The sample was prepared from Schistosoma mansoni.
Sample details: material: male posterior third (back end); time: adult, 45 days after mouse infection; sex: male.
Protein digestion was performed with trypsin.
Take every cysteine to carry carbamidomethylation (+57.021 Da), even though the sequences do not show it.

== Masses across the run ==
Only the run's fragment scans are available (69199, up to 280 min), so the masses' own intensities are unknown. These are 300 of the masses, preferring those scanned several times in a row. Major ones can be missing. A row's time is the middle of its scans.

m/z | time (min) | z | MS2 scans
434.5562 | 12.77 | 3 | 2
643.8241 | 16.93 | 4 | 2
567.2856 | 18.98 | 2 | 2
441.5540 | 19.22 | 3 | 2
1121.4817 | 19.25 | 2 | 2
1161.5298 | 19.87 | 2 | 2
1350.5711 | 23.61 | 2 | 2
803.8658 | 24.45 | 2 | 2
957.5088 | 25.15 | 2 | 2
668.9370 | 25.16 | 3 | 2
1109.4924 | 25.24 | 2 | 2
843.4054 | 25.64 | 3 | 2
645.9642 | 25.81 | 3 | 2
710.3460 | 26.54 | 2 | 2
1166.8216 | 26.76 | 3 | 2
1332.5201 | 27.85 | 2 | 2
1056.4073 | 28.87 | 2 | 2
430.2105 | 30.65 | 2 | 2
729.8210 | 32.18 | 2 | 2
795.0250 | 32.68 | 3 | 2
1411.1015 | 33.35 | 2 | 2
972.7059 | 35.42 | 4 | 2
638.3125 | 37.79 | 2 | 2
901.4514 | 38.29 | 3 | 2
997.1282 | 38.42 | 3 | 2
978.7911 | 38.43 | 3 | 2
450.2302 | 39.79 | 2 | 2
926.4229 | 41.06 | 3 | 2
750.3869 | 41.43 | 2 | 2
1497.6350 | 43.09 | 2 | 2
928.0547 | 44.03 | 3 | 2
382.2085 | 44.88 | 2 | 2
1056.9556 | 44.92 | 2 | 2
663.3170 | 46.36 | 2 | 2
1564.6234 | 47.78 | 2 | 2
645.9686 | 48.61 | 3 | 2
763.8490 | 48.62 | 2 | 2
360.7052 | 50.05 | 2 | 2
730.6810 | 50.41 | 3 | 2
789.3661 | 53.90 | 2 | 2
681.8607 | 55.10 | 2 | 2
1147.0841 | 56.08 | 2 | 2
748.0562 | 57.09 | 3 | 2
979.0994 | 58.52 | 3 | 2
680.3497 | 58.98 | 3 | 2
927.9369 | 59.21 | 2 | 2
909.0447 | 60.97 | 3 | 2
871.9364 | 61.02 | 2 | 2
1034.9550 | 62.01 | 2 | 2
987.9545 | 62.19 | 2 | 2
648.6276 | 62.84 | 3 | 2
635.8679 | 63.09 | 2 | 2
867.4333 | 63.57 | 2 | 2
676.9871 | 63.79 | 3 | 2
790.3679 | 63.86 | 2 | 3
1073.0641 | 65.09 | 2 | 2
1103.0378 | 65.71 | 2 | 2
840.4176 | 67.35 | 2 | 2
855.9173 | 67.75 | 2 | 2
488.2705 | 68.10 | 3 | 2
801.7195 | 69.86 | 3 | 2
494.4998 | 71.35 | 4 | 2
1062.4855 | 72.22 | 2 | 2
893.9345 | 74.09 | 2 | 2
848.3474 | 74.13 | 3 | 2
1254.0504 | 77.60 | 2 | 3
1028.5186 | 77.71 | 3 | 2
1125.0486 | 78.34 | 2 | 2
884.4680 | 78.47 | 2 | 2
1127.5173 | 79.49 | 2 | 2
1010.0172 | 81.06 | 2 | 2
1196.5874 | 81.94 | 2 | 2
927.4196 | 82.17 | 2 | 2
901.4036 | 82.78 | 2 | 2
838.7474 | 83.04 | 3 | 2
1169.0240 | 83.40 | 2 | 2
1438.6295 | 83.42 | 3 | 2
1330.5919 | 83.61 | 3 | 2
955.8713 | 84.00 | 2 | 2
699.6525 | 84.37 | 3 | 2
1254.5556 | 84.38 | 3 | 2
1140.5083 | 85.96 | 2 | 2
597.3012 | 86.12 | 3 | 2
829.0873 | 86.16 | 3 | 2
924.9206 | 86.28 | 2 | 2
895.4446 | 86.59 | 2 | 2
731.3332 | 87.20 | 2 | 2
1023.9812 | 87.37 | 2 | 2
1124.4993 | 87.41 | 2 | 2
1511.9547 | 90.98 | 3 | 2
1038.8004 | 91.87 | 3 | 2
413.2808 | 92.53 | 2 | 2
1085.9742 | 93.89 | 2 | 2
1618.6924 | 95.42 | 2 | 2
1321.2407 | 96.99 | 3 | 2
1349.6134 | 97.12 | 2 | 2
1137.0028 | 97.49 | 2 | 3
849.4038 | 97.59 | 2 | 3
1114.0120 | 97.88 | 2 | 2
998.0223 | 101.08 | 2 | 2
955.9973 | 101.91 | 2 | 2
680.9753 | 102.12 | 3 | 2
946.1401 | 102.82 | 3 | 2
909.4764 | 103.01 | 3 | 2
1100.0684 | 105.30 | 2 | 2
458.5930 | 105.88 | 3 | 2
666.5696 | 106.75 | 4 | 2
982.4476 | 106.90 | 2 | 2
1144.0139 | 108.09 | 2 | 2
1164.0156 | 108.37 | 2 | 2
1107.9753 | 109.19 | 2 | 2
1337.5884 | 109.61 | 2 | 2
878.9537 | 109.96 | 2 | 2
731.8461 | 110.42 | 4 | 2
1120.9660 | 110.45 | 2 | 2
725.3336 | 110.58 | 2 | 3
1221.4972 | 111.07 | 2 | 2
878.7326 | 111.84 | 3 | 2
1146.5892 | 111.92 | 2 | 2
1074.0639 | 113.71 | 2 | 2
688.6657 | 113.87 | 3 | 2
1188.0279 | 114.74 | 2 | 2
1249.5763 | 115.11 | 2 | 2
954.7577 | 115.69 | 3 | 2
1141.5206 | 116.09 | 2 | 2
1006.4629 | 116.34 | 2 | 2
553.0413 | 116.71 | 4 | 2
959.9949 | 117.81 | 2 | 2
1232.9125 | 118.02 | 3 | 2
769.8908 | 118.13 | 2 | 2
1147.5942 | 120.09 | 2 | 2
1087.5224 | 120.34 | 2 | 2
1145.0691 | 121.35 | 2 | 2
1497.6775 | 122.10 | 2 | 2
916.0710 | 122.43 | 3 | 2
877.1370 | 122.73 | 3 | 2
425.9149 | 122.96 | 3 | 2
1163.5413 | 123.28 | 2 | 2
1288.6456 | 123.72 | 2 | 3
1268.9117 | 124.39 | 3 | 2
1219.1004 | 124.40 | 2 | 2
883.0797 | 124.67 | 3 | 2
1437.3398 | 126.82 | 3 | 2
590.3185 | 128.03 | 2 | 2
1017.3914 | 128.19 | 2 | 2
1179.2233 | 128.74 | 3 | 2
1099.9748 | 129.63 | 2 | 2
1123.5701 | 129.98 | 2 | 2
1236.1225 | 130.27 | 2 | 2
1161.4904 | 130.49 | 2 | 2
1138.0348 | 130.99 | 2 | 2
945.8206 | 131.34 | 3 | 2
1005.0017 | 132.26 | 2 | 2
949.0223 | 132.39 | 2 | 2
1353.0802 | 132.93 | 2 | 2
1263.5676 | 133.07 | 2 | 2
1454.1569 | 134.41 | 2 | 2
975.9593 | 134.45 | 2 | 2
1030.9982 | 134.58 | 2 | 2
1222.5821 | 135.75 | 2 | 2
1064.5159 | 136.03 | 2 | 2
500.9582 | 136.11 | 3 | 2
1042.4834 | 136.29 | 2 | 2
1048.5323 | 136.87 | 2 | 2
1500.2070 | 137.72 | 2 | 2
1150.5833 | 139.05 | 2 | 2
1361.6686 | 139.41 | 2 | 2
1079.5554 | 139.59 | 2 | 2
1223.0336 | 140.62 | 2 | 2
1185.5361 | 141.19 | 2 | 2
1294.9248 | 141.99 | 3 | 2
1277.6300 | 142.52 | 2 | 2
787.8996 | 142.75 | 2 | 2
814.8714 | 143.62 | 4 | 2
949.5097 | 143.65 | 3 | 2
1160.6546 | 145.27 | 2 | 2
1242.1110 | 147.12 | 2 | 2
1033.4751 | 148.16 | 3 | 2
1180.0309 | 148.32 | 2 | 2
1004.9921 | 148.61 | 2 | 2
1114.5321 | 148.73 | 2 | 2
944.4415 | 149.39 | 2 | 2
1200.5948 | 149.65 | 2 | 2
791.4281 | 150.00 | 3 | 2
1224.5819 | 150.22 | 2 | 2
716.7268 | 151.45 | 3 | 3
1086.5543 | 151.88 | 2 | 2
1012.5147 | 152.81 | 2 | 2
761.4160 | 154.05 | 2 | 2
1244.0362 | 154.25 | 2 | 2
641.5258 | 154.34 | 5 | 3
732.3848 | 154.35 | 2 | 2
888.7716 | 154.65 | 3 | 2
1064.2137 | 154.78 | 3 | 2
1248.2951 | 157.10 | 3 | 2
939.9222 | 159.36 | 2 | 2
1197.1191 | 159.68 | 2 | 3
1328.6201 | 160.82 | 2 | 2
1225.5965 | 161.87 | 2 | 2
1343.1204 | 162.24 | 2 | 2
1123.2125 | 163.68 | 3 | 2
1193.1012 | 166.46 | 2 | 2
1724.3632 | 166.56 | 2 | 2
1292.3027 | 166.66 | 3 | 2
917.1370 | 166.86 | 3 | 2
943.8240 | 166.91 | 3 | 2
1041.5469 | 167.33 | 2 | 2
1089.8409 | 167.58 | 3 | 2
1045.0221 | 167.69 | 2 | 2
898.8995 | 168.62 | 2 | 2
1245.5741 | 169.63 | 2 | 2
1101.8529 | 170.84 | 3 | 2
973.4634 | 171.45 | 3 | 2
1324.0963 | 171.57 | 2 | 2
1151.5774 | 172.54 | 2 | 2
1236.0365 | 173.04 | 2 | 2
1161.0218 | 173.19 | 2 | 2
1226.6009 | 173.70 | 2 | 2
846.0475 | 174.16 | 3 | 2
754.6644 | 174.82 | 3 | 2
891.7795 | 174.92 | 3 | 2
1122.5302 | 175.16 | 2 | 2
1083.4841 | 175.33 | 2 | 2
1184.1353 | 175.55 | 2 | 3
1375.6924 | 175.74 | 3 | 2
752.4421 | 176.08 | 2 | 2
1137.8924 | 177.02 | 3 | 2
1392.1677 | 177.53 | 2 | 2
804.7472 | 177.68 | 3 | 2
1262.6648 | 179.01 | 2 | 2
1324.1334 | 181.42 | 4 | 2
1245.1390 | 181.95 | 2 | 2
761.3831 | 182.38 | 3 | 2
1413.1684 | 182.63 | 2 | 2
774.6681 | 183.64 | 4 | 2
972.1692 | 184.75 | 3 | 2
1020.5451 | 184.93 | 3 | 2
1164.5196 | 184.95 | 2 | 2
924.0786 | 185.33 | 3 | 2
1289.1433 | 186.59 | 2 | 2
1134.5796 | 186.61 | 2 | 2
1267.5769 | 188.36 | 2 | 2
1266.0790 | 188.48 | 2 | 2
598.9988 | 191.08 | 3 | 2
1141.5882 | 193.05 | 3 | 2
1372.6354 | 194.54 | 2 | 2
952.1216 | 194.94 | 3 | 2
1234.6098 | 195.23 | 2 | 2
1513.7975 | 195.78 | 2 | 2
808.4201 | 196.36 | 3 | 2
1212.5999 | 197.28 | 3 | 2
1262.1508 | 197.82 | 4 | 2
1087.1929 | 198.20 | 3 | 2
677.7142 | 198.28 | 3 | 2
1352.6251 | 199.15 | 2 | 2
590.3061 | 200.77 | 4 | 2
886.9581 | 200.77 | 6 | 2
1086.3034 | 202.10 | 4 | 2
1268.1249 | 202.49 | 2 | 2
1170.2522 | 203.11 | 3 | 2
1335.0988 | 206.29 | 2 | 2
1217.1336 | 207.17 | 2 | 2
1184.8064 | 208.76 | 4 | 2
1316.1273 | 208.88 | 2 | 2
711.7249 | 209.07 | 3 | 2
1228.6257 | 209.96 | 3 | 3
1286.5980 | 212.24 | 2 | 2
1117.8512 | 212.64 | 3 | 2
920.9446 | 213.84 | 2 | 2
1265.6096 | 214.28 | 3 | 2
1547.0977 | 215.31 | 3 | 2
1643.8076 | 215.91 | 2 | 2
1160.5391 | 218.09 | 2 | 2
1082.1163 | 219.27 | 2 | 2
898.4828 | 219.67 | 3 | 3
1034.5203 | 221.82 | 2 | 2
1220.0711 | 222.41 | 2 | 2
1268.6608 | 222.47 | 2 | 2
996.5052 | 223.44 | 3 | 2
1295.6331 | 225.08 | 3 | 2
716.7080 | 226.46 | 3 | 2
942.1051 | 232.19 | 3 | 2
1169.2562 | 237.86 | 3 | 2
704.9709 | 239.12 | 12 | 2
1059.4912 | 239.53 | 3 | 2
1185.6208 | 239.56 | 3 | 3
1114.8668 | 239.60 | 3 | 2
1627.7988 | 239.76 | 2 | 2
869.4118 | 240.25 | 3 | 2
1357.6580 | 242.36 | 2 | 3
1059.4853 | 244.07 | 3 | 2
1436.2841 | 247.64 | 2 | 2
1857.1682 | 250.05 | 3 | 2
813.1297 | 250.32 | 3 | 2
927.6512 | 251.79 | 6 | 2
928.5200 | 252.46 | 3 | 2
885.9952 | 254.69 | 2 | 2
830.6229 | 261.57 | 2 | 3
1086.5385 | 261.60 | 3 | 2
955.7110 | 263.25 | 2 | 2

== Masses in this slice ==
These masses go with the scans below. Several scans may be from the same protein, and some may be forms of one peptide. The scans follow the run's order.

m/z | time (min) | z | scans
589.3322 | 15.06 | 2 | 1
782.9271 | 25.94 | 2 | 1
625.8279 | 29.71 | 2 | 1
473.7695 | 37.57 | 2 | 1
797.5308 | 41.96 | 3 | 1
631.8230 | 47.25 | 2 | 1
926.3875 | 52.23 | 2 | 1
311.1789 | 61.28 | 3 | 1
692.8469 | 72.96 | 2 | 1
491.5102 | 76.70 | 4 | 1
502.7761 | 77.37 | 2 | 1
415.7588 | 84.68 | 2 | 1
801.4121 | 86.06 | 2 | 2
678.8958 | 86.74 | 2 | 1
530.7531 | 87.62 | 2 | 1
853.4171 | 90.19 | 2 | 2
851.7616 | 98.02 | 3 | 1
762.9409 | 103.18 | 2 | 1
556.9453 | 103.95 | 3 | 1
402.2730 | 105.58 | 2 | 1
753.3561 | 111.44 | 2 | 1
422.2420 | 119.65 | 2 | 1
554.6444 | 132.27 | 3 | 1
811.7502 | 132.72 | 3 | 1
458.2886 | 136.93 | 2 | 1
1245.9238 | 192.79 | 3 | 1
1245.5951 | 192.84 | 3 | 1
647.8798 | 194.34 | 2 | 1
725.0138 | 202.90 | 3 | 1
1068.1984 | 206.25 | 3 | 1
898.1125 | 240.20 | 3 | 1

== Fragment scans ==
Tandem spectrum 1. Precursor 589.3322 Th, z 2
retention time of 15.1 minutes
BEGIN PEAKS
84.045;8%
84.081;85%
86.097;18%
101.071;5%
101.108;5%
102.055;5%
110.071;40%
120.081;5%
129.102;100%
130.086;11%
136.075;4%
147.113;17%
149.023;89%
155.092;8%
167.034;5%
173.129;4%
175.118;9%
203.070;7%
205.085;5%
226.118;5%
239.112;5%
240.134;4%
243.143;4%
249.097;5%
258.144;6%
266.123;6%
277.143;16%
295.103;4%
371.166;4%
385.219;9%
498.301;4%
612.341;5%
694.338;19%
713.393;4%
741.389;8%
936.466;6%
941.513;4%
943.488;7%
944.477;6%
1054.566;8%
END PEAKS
Rank 1: KLNKPFSSEK
Confidence in the match: 90%
Fragment annotation: 84.045 E-H2O immonium | 84.081 K-NH3 immonium | 86.097 L/I immonium | 101.108 a1 | 102.055 E immonium | 120.081 F immonium | 129.102 y1-H2O | 130.086 y1-NH3 | 147.113 y1 | 258.144 y2-H2O | 694.338 y6 | 936.466 y8

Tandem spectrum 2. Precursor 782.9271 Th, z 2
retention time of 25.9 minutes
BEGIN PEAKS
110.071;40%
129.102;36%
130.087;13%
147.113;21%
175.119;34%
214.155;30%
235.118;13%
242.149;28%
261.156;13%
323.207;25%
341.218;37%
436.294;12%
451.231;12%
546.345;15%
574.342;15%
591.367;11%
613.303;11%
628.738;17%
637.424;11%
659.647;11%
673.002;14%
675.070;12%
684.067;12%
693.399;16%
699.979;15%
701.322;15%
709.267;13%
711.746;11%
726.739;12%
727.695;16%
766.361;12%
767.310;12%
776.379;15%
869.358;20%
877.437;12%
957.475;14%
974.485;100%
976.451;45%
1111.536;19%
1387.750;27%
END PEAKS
Rank 1: QIVIHPTASQQTNK
Confidence in the match: 99%
Fragment annotation: 110.071 H immonium | 129.102 y1-H2O | 130.087 y1-NH3 | 147.113 y1 | 214.155 a2 | 235.118 int HP | 242.149 b2 | 261.156 y2 | 323.207 b3-H2O | 341.218 b3 | 436.294 b4-H2O | 574.342 b5-NH3 | 591.367 b5 | 776.379 y7 | 877.437 y8 | 957.475 y9-NH3 | 974.485 y9 | 1111.536 y10

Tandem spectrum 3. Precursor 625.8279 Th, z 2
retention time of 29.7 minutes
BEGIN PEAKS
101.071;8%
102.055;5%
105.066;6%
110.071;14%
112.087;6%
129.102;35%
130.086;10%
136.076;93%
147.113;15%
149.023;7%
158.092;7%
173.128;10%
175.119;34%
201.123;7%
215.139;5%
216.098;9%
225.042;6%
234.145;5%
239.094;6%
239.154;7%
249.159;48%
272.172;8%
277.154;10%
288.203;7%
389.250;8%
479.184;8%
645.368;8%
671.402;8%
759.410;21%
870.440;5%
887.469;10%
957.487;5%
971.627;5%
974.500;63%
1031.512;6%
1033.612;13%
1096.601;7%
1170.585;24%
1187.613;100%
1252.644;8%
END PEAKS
Rank 1: YLSQNQQTIR
Confidence in the match: 99%
Fragment annotation: 101.071 Q immonium | 112.087 R-NH3 immonium | 136.076 Y immonium | 158.092 y1-NH3 | 173.128 int LS-CO | 175.119 y1 | 201.123 int LS | 215.139 int TI | 216.098 int SQ | 249.159 a2 | 277.154 b2 | 288.203 y2 | 389.250 y3 | 645.368 y5 | 759.410 y6 | 870.440 y7-NH3 | 887.469 y7 | 974.500 y8

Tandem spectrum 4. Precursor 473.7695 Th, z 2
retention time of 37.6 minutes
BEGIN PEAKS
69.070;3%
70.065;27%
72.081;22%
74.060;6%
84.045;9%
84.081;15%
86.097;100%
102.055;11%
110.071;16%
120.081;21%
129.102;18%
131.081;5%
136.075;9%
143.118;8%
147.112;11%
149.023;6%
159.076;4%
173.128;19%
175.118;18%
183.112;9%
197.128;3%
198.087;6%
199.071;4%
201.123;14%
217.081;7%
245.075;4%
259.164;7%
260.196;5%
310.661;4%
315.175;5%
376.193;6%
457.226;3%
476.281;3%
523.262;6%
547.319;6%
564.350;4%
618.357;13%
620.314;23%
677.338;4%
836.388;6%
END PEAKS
Rank 1: ASGIATLASR
Confidence in the match: 90%
Fragment annotation: 74.060 T immonium | 86.097 L/I immonium | 131.081 a2 | 159.076 b2 | 175.118 y1 | 198.087 b3-H2O | 315.175 y3-H2O | 547.319 y5 | 618.357 y6

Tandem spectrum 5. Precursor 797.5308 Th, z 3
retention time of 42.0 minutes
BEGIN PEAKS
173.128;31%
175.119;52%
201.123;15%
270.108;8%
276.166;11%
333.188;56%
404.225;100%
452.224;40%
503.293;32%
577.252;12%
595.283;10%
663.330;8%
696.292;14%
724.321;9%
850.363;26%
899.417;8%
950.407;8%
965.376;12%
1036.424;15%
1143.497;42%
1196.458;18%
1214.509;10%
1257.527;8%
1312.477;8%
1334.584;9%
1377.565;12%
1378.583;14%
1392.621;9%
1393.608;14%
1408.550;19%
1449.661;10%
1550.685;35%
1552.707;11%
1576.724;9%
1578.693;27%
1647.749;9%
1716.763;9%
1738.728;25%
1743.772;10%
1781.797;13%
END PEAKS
Rank 1: no confident match

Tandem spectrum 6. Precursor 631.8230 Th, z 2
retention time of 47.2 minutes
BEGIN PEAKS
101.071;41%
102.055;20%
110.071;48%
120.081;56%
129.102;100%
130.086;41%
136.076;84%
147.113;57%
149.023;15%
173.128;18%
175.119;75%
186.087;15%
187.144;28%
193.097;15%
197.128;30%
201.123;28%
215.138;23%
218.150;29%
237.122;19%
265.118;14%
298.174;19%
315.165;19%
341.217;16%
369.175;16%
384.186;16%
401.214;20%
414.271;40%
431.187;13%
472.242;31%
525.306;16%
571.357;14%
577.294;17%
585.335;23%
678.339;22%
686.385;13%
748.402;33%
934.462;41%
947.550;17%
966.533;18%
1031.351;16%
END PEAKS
Rank 1: LSQGEYIAPER
Confidence in the match: 99%
Fragment annotation: 101.071 Q immonium | 102.055 E immonium | 136.076 Y immonium | 173.128 a2 | 175.119 y1 | 201.123 b2 | 369.175 b4-NH3 | 384.186 y3-NH3 | 401.214 y3 | 585.335 y5 | 748.402 y6 | 934.462 y8

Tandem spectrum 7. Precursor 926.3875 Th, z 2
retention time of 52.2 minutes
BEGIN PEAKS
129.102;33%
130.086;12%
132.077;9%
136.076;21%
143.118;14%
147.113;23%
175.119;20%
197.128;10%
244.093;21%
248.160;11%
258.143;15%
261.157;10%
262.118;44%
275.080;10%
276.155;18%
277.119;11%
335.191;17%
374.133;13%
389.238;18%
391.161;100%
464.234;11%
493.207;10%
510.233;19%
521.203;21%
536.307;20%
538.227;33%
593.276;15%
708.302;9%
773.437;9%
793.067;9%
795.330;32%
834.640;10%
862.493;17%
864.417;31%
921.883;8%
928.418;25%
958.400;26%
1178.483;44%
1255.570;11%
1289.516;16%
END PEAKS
Rank 1: GLNCTQGYYSDEESTK
Confidence in the match: 99%
Fragment annotation: 129.102 y1-H2O | 130.086 y1-NH3 | 136.076 Y immonium | 143.118 a2 | 147.113 y1 | 248.160 y2 | 335.191 y3 | 464.234 y4 | 593.276 y5 | 708.302 y6 | 795.330 y7 | 958.400 y8 | 1178.483 y10 | 1289.516 y11-NH3

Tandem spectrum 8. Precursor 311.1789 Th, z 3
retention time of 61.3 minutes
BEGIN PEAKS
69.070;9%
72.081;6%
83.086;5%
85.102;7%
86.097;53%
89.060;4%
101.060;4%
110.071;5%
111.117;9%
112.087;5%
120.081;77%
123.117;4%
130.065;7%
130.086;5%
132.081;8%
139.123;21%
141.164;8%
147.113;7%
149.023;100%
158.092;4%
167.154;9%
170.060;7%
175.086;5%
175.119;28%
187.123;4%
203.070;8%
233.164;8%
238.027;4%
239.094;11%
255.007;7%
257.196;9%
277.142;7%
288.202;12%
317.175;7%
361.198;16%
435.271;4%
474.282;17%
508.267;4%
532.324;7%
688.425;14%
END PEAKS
Rank 1: GWRPFLR
Confidence in the match: 99%
Fragment annotation: 86.097 L/I immonium | 112.087 R-NH3 immonium | 120.081 F immonium | 158.092 y1-NH3 | 175.119 y1 | 288.202 y2 | 435.271 y3 | 532.324 y4 | 688.425 y5

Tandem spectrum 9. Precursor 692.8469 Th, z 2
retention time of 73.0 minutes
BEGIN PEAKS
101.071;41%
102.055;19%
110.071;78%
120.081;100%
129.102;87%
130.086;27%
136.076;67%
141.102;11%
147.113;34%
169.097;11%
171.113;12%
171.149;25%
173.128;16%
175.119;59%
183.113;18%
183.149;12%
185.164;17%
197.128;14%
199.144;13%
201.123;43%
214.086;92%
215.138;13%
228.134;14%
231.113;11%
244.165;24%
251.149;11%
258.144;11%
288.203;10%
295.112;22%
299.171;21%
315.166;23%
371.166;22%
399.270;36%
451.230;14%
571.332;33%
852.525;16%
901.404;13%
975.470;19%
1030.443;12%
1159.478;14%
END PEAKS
Rank 1: FM[Oxidation]SSPTLLTM[Oxidation]PK
Confidence in the match: 90%
Fragment annotation: 120.081 F immonium | 129.102 y1-H2O | 130.086 y1-NH3 | 147.113 y1 | 231.113 b2-CH4SO | 244.165 y2 | 295.112 b2

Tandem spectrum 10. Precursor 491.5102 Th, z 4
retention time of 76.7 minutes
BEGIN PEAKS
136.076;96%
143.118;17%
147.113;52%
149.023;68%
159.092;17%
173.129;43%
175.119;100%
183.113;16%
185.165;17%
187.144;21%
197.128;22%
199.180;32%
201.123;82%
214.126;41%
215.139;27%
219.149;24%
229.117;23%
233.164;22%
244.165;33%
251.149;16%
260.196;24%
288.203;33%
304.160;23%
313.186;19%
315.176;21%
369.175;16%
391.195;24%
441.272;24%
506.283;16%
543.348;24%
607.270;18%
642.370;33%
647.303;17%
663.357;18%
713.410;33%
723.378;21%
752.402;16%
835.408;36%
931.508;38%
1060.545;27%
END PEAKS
Rank 1: FVNQNVSIEAFATTHKR with an M+1 precursor
Confidence in the match: 75%
Fragment annotation: 175.119 y1 | 219.149 a2 | 391.195 int AFAT | 642.370 y5 | 713.410 y6 | 931.508 y8 | 1060.545 y9

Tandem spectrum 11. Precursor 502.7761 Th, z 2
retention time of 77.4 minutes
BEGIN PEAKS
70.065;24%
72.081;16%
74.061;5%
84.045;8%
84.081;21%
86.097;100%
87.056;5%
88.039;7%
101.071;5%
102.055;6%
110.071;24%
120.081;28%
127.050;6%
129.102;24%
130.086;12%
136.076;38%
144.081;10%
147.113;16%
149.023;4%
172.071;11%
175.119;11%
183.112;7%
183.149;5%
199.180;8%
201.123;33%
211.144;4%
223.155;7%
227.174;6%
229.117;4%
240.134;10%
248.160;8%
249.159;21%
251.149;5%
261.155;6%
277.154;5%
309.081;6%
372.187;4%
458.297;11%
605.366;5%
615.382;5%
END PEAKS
Rank 1: GNIDFPLTK
Confidence in the match: 99%
Fragment annotation: 70.065 P immonium | 74.061 T immonium | 84.081 K-NH3 immonium | 86.097 L/I immonium | 87.056 N immonium | 88.039 D immonium | 120.081 F immonium | 129.102 y1-H2O | 130.086 y1-NH3 | 147.113 y1 | 172.071 b2 | 248.160 y2 | 458.297 y4 | 605.366 y5

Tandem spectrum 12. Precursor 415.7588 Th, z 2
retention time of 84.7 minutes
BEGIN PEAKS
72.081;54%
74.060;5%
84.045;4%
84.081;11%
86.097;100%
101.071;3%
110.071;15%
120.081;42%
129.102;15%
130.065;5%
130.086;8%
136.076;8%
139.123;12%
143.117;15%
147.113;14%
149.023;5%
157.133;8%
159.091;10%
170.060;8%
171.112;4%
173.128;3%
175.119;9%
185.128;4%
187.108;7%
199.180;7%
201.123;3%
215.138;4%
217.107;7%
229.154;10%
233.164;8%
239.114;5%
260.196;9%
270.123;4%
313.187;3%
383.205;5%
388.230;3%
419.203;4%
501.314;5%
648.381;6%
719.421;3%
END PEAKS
Rank 1: VAWTLIK
Confidence in the match: 90%
Fragment annotation: 72.081 V immonium | 74.060 T immonium | 84.081 K-NH3 immonium | 86.097 L/I immonium | 129.102 y1-H2O | 130.086 y1-NH3 | 143.117 a2 | 147.113 y1 | 159.091 W immonium | 171.112 b2 | 215.138 int TL | 229.154 y4-NH3²⁺ | 260.196 y2
Likely interfering peptide: LAFLNVR [z=2] - 175.119 y1 | 185.128 b2 | 388.230 y3 | 501.314 y4 | 648.381 y5 | 719.421 y6

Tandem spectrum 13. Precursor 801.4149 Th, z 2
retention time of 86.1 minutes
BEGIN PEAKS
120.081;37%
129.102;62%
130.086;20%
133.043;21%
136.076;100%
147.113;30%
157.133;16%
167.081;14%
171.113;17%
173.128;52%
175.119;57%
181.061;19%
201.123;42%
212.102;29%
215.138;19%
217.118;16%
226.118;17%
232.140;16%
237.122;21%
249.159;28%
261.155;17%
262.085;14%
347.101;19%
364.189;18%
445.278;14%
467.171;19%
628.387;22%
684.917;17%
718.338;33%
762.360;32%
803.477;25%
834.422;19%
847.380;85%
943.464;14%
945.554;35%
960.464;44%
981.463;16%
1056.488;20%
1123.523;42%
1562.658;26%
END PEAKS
Rank 1: ALCEGLAQSNIALNK
Confidence in the match: 60%
Next best: KRRPGSSFTGSHER - 15%
Fragment annotation under the best match: 129.102 y1-H2O | 130.086 y1-NH3 | 133.043 C(cam) immonium | 147.113 y1 | 157.133 a2 | 261.155 y2 | 445.278 y4

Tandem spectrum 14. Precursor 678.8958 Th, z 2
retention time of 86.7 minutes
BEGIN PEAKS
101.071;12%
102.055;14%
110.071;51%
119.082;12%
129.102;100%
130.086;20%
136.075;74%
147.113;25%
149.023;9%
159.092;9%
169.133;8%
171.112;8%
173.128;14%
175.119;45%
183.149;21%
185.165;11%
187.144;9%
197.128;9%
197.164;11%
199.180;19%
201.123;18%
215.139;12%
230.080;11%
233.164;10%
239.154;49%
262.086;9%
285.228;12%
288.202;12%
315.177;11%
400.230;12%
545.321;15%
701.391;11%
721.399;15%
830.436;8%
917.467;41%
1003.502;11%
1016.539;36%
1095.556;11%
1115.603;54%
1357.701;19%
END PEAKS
Rank 1: KIVVSELENLGR
Confidence in the match: 99%
Fragment annotation: 102.055 E immonium | 175.119 y1 | 701.391 y6 | 830.436 y7 | 917.467 y8 | 1016.539 y9 | 1115.603 y10

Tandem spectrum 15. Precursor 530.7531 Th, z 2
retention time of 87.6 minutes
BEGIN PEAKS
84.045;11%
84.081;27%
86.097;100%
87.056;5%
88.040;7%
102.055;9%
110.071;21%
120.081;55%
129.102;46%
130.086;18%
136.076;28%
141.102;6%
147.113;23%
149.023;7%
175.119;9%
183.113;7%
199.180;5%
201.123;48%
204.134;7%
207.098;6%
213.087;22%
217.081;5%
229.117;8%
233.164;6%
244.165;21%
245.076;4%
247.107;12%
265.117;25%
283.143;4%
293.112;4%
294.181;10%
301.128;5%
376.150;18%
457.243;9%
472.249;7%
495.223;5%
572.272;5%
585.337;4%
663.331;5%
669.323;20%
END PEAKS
Rank 1: EYVPDYFK
Confidence in the match: 99%
Fragment annotation: 84.045 E-H2O immonium | 84.081 K-NH3 immonium | 88.040 D immonium | 102.055 a1 | 120.081 F immonium | 129.102 y1-H2O | 130.086 y1-NH3 | 136.076 Y immonium | 147.113 y1 | 265.117 a2 | 293.112 b2 | 294.181 y2 | 376.150 int PDY | 457.243 y3 | 572.272 y4 | 669.323 y5

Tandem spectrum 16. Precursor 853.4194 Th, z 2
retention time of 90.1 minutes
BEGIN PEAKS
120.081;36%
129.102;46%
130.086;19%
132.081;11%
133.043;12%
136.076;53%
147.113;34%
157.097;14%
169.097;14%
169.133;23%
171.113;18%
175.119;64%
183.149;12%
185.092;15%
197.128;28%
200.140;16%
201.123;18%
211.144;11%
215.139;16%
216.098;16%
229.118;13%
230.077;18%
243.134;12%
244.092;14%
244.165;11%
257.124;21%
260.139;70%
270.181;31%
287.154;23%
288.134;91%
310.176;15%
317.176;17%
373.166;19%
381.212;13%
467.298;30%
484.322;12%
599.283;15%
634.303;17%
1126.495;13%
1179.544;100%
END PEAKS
Rank 1: LGSPATPYAVDEAVCR
Confidence in the match: 70%
Fragment annotation: 133.043 C(cam) immonium | 136.076 Y immonium | 171.113 b2 | 175.119 y1 | 634.303 y5 | 1179.544 y10

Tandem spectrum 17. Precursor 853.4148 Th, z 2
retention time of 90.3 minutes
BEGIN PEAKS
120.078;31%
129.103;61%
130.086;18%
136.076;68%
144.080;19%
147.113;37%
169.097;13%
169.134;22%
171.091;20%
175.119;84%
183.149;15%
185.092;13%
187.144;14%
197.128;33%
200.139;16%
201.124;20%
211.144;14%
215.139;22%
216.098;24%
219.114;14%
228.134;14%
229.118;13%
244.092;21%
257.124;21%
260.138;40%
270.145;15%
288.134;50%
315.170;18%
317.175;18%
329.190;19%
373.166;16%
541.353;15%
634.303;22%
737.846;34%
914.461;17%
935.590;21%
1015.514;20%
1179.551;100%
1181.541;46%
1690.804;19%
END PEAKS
Rank 1: LGSPATPYAVDEAVCR
Confidence in the match: 60%
Fragment annotation: 136.076 Y immonium | 175.119 y1 | 270.145 int PAT | 634.303 y5 | 1179.551 y10

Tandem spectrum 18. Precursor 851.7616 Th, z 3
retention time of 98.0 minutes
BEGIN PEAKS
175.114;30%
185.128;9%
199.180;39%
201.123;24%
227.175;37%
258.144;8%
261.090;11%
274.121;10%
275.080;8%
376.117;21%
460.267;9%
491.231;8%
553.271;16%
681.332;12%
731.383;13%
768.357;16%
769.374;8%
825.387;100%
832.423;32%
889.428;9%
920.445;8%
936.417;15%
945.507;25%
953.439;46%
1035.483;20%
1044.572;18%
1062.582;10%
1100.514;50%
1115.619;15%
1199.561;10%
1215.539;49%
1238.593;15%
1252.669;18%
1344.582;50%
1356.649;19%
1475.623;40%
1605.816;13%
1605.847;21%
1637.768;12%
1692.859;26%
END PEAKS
Rank 1: TVLCNCLSPAGQHAVITGANSGIGR
Confidence in the match: 90%
Fragment annotation: 201.123 b2 | 258.144 int SGI | 491.231 int PAGQH | 731.383 y8 | 832.423 y9 | 945.507 y10 | 1044.572 y11 | 1115.619 y12 | 1252.669 y13 | 1605.847 y17 | 1692.859 y18
Likely interfering peptide: LLMEDFQGSQSQYR [z=2] - 227.175 b2 | 553.271 y4 | 681.332 y5 | 768.357 y6 | 825.387 y7 | 953.439 y8 | 1215.539 y10 | 1344.582 y11 | 1475.623 y12

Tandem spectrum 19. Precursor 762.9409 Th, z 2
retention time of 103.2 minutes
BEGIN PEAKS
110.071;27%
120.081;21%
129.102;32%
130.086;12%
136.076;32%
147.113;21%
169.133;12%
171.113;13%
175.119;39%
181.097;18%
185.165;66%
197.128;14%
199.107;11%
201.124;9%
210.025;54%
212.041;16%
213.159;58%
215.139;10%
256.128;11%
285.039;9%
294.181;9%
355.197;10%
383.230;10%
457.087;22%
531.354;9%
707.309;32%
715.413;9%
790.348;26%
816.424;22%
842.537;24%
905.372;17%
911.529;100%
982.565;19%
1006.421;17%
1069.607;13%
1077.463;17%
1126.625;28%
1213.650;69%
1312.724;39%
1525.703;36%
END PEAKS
Rank 1: VIVSGSAPVANEILR
Confidence in the match: 99%
Fragment annotation: 169.133 int PV-CO | 171.113 int VA | 175.119 y1 | 185.165 a2 | 197.128 int PV | 213.159 b2 | 256.128 int SAP | 355.197 int SAPV | 715.413 y6 | 911.529 y8 | 982.565 y9 | 1069.607 y10 | 1126.625 y11 | 1213.650 y12 | 1312.724 y13

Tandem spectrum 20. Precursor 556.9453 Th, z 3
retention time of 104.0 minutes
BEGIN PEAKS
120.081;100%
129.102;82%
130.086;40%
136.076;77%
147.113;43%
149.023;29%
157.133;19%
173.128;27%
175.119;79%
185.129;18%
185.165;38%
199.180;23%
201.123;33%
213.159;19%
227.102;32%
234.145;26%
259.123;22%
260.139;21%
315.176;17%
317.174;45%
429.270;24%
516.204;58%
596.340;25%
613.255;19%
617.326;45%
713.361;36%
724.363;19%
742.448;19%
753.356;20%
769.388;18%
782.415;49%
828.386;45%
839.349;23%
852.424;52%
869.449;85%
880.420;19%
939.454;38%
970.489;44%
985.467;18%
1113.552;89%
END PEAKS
Rank 1: not identified

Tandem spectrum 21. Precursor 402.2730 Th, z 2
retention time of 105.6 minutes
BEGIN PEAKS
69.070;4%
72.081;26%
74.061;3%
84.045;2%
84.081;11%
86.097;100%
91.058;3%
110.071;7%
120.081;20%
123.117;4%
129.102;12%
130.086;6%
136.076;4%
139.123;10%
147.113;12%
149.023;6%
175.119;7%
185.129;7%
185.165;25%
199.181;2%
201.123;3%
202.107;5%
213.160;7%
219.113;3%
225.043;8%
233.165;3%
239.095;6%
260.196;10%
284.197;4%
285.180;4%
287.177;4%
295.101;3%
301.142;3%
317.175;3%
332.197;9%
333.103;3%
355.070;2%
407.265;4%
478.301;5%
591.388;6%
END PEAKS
Rank 1: IVIAFLK
Confidence in the match: 99%
Fragment annotation: 72.081 V immonium | 84.081 K-NH3 immonium | 86.097 L/I immonium | 120.081 F immonium | 129.102 y1-H2O | 130.086 y1-NH3 | 147.113 y1 | 185.129 int IA | 185.165 a2 | 213.160 b2 | 219.113 int AF | 260.196 y2 | 284.197 int VIA | 332.197 int IAF | 407.265 y3 | 478.301 y4 | 591.388 y5

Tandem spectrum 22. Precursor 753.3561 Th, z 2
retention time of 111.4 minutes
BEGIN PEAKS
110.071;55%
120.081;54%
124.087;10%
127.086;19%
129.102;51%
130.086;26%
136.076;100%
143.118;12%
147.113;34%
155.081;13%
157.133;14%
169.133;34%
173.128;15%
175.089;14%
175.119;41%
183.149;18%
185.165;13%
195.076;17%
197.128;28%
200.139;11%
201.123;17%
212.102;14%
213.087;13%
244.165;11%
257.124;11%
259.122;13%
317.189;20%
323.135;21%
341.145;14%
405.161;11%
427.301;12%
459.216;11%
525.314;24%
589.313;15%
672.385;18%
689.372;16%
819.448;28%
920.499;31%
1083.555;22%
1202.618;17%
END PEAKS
Rank 1: ETQYTFFPM[Oxidation]AVR
Confidence in the match: 60%
Fragment annotation: 120.081 F immonium | 136.076 Y immonium | 175.119 y1 | 213.087 b2-H2O | 341.145 b3-H2O | 525.314 y5-CH4SO | 589.313 y5 | 672.385 y6-CH4SO | 819.448 y7-CH4SO | 920.499 y8-CH4SO | 1083.555 y9-CH4SO

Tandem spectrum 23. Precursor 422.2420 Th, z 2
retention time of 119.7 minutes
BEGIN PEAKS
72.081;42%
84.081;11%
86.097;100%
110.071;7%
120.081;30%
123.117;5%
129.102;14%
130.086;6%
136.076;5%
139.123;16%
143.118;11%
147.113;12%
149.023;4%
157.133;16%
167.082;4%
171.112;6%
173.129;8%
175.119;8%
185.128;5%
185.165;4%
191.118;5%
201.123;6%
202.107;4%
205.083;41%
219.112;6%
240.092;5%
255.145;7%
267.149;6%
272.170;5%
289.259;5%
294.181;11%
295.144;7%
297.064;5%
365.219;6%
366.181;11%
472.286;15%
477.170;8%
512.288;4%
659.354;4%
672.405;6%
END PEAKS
Rank 1: LAFFAFK
Confidence in the match: 99%
Fragment annotation: 84.081 K-NH3 immonium | 86.097 L/I immonium | 120.081 F immonium | 129.102 y1-H2O | 130.086 y1-NH3 | 147.113 y1 | 157.133 a2 | 185.128 b2 | 191.118 int AF-CO | 219.112 int AF | 267.149 int FF-CO | 294.181 y2 | 295.144 int FF | 365.219 y3 | 366.181 int AFF | 512.288 y4 | 659.354 y5

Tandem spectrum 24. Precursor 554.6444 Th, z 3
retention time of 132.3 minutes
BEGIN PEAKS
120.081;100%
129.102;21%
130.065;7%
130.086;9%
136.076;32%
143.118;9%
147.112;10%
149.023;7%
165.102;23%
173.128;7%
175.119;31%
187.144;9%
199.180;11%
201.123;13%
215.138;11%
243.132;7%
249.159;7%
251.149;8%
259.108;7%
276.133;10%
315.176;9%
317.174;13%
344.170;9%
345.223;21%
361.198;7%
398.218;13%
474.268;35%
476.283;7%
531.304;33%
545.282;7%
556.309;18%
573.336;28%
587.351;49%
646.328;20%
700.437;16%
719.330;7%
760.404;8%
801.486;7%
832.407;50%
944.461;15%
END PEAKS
Rank 1: KGGAIEFGTTLIELGR
Confidence in the match: 99%
Fragment annotation: 120.081 F immonium | 175.119 y1 | 187.144 int TL-CO | 215.138 int TL | 243.132 int IE | 345.223 y3 | 474.268 y4 | 556.309 b6 | 587.351 y5 | 700.437 y6 | 760.404 b8 | 801.486 y7

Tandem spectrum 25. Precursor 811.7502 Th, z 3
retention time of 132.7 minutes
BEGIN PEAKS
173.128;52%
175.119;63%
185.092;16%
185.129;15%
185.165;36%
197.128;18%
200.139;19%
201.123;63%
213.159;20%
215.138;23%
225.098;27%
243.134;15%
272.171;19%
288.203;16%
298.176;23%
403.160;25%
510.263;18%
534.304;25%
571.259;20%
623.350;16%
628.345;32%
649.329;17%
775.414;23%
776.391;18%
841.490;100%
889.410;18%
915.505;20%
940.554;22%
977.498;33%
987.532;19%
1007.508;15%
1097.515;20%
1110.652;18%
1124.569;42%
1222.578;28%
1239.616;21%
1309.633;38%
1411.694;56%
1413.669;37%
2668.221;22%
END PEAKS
Rank 1: HSATLIFLHGLGDTGHGWSDALK
Confidence in the match: 60%
Fragment annotation: 225.098 b2 | 510.263 b5 | 623.350 b6 | 776.391 y7 | 1413.669 y14

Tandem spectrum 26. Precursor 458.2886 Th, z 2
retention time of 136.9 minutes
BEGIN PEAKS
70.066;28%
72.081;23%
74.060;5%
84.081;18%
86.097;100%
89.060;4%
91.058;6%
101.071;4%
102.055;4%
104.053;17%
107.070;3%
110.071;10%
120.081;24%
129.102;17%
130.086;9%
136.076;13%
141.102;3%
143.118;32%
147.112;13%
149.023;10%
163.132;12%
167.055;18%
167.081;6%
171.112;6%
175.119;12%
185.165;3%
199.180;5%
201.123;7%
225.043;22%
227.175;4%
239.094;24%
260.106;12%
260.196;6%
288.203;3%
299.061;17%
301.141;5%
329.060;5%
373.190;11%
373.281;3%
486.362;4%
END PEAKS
Rank 1: GLMQLLLK
Confidence in the match: 99%
Fragment annotation: 84.081 K-NH3 immonium | 86.097 L/I immonium | 101.071 Q immonium | 104.053 M immonium | 129.102 y1-H2O | 130.086 y1-NH3 | 143.118 a2 | 147.112 y1 | 171.112 b2 | 260.196 y2 | 373.190 int LMQ | 373.281 y3 | 486.362 y4

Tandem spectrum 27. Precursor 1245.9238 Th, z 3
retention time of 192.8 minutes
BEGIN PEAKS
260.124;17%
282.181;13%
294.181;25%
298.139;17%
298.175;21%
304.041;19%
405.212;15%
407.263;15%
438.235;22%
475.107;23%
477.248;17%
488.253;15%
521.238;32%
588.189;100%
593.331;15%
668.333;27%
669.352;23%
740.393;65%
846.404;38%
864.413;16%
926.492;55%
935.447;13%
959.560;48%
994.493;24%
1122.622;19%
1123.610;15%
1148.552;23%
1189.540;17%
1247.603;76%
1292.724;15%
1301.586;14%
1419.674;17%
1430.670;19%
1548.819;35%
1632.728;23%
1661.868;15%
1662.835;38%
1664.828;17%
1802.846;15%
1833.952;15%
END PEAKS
Rank 1: TGTLTPLSSQQLVDCAGDHECVENPVSVAFDFIK with an M+1 precursor
Confidence in the match: 35%
Next best: TGTLTPLSSQQLVDCAGDHECVEN[Deamidated]PVSVAFDFIK - 15%; TGTLTPLSSQQ[Deamidated]LVDCAGDHECVENPVSVAFDFIK - 5%
Fragment annotation under the best match: 260.124 b3 | 298.175 int PLS | 405.212 int SVAF | 407.263 y3 | 669.352 y5 | 740.393 y6 | 926.492 y8 | 1122.622 y10 | 1430.670 y25-NH3²⁺

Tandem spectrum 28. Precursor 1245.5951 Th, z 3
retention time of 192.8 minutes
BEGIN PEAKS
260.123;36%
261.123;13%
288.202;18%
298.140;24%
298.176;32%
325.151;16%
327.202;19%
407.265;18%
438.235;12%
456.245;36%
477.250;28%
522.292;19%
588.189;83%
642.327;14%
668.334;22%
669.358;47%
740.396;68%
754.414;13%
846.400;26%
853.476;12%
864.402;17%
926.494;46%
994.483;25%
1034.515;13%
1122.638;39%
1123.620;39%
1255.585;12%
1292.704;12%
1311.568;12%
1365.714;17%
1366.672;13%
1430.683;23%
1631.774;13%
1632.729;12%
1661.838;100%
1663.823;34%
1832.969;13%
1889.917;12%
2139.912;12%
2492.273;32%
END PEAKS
Rank 1: TGTLTPLSSQQLVDCAGDHECVENPVSVAFDFIK
Confidence in the match: 60%
Fragment annotation: 260.123 b3 | 298.176 int PLS | 407.265 y3 | 456.245 b5-H2O | 522.292 y4 | 669.358 y5 | 740.396 y6 | 926.494 y8 | 1365.714 y12

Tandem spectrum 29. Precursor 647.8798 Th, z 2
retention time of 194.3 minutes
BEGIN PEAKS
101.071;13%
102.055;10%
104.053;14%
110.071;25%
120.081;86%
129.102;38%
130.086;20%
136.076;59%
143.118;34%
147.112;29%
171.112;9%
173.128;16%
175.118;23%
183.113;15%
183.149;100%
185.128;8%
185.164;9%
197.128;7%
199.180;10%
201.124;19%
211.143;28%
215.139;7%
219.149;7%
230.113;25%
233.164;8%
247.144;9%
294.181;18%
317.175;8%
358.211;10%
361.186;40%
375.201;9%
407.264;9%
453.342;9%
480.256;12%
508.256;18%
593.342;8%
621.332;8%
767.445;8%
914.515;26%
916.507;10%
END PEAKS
Rank 1: GLPIFVNFIFK
Confidence in the match: 99%
Fragment annotation: 120.081 F immonium | 129.102 y1-H2O | 130.086 y1-NH3 | 143.118 a2 | 147.112 y1 | 171.112 b2 | 294.181 y2 | 358.211 int PIF | 361.186 int FVN | 375.201 int NFI | 407.264 y3 | 508.256 int FVNF | 767.445 y6 | 914.515 y7

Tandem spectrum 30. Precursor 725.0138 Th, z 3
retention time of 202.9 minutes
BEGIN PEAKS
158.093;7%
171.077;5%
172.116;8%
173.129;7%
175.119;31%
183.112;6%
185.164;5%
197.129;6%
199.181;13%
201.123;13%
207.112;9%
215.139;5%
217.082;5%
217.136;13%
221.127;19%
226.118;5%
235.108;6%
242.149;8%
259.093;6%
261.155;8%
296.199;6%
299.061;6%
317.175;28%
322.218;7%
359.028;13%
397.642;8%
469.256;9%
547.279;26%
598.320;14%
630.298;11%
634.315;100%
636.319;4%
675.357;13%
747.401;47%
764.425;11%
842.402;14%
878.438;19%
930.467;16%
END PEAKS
Rank 1: TPGFGLVEEYAMMISGVSER
Confidence in the match: 90%
Fragment annotation: 158.093 y1-NH3 | 173.129 int IS-CO | 175.119 y1 | 183.112 int IS-H2O | 201.123 int IS | 207.112 int YA-CO | 217.082 int SE | 235.108 int YA | 259.093 int EE | 547.279 y5 | 634.315 y6 | 747.401 y7 | 878.438 y8 | 930.467 b9

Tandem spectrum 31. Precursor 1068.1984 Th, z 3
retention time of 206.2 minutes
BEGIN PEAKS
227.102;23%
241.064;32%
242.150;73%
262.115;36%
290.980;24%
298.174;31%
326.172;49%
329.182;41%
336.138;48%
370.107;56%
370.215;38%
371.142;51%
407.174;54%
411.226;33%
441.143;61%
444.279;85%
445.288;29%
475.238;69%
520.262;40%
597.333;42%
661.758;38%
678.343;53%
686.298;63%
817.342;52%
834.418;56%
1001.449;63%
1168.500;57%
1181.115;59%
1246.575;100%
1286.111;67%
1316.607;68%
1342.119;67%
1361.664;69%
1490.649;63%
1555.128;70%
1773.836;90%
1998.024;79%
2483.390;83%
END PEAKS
Rank 1: unknown

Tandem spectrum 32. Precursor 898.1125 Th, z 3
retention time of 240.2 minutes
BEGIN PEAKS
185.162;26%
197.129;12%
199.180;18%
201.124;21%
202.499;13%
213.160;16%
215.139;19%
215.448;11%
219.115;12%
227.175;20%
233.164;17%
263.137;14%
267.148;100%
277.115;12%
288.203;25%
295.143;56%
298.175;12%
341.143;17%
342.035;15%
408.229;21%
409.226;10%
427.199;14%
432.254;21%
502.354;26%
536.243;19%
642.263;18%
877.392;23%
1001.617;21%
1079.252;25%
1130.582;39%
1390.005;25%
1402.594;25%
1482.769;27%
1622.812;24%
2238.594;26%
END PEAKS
Rank 1: unknown

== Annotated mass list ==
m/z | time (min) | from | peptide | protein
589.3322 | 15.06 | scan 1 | KLNKPFSSEK | Nucleolar protein 12 (G4VSL0)
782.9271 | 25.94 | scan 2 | QIVIHPTASQQTNK | Putative mitochondrial carrier (G4VHS7)
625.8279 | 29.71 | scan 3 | YLSQNQQTIR | Putative mitochondrial carrier (G4VHS7)
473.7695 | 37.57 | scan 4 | ASGIATLASR | Quinolinate phosphoribosyltransferase [decarboxylating] (A0A5K4F3X5)
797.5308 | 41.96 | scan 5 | not assigned | -
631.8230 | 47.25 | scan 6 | LSQGEYIAPER | long-chain-fatty-acid--CoA ligase (A0A3Q0KRY0)
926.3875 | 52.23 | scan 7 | GLNCTQGYYSDEESTK | long-chain-fatty-acid--CoA ligase (A0A3Q0KRY0)
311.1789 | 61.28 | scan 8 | GWRPFLR | Putative mitochondrial carrier (G4VHS7)
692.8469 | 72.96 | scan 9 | FM[Oxidation]SSPTLLTM[Oxidation]PK | SmLPLH
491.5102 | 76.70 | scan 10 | FVNQNVSIEAFATTHKR with an M+1 precursor (uncertain) | Nucleolar protein 12 (G4VSL0), if the peptide is right
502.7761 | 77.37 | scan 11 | GNIDFPLTK | Nucleolar protein 12 (G4VSL0)
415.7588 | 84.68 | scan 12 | VAWTLIK | Putative mitochondrial carrier (G4VHS7)
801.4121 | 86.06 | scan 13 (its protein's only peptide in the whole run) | ALCEGLAQSNIALNK (uncertain) | Putative 50s ribosomal protein L20 (A0A3Q0KBS3), if the peptide is right (rests on one peptide)
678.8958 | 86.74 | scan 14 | KIVVSELENLGR | long-chain-fatty-acid--CoA ligase (A0A3Q0KRY0)
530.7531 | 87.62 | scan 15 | EYVPDYFK | SmLPLH
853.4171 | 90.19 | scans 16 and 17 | LGSPATPYAVDEAVCR (uncertain) | PIP49_C domain-containing protein (A0A3Q0KQK3), if the peptide is right
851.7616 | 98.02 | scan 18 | TVLCNCLSPAGQHAVITGANSGIGR | Putative short-chain dehydrogenase/reductase (A0A3Q0KI19)
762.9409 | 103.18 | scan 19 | VIVSGSAPVANEILR | long-chain-fatty-acid--CoA ligase (A0A3Q0KRY0)
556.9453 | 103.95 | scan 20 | not assigned | -
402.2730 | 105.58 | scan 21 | IVIAFLK | Palmitoyl-protein thioesterase 1 (A0A3Q0KNT9)
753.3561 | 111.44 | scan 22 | ETQYTFFPM[Oxidation]AVR (uncertain) | Putative mitochondrial carrier (G4VHS7), if the peptide is right
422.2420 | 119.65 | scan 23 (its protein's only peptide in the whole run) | LAFFAFK | MSP domain-containing protein (G4LVE3) (rests on one peptide)
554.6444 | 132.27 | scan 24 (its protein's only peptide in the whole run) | KGGAIEFGTTLIELGR | Putative ww domain-binding protein 2 (WBP-2) (A0A3Q0KEK9) (rests on one peptide)
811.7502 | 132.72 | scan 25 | HSATLIFLHGLGDTGHGWSDALK (uncertain) | SmLPLH, if the peptide is right
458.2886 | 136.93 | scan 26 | GLMQLLLK | Putative short-chain dehydrogenase/reductase (A0A3Q0KI19)
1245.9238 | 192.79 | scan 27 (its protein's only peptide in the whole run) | TGTLTPLSSQQLVDCAGDHECVENPVSVAFDFIK with an M+1 precursor (only a guess) | Peptidase C1 family (A0A3Q0KN25), if the peptide is right (rests on one peptide)
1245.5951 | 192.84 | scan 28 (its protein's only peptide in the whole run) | TGTLTPLSSQQLVDCAGDHECVENPVSVAFDFIK (uncertain) | Peptidase C1 family (A0A3Q0KN25), if the peptide is right (rests on one peptide)
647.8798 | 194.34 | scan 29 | GLPIFVNFIFK | Nucleolar protein 12 (G4VSL0)
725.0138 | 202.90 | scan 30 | TPGFGLVEEYAMMISGVSER | Quinolinate phosphoribosyltransferase [decarboxylating] (A0A5K4F3X5)
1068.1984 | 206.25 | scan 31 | not assigned | -
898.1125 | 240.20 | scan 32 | not assigned | -

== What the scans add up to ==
- Scans 1, 11 and 29: 3 peptides of Nucleolar protein 12 (G4VSL0). These scans cover residues 376-384, 416-426 and 465-474 of its 765 residues. Scan 10 may belong here too.
- Scans 2, 3, 8 and 12: 4 peptides of Putative mitochondrial carrier (G4VHS7). These scans cover residues 44-50, 137-150 and 314-330 of its 343 residues. Scan 22 may belong here too.
- Scans 4 and 30: 2 peptides of Quinolinate phosphoribosyltransferase [decarboxylating] (A0A5K4F3X5). These scans cover residues 108-117 and 138-157 of its 554 residues.
- Scans 6, 7, 14 and 19: 4 peptides of long-chain-fatty-acid--CoA ligase (A0A3Q0KRY0). These scans cover residues 404-418, 487-502, 537-547 and 633-644 of its 699 residues.
- Scans 9 and 15: 2 peptides of palmitoyl-protein hydrolase (SmLPLH, O18501). These scans cover residues 52-59 and 161-172 of its 239 residues. Scan 25 may belong here too.
- Scans 18 and 26: 2 peptides of Putative short-chain dehydrogenase/reductase (A0A3Q0KI19). These scans cover residues 28-52 and 266-273 of its 350 residues.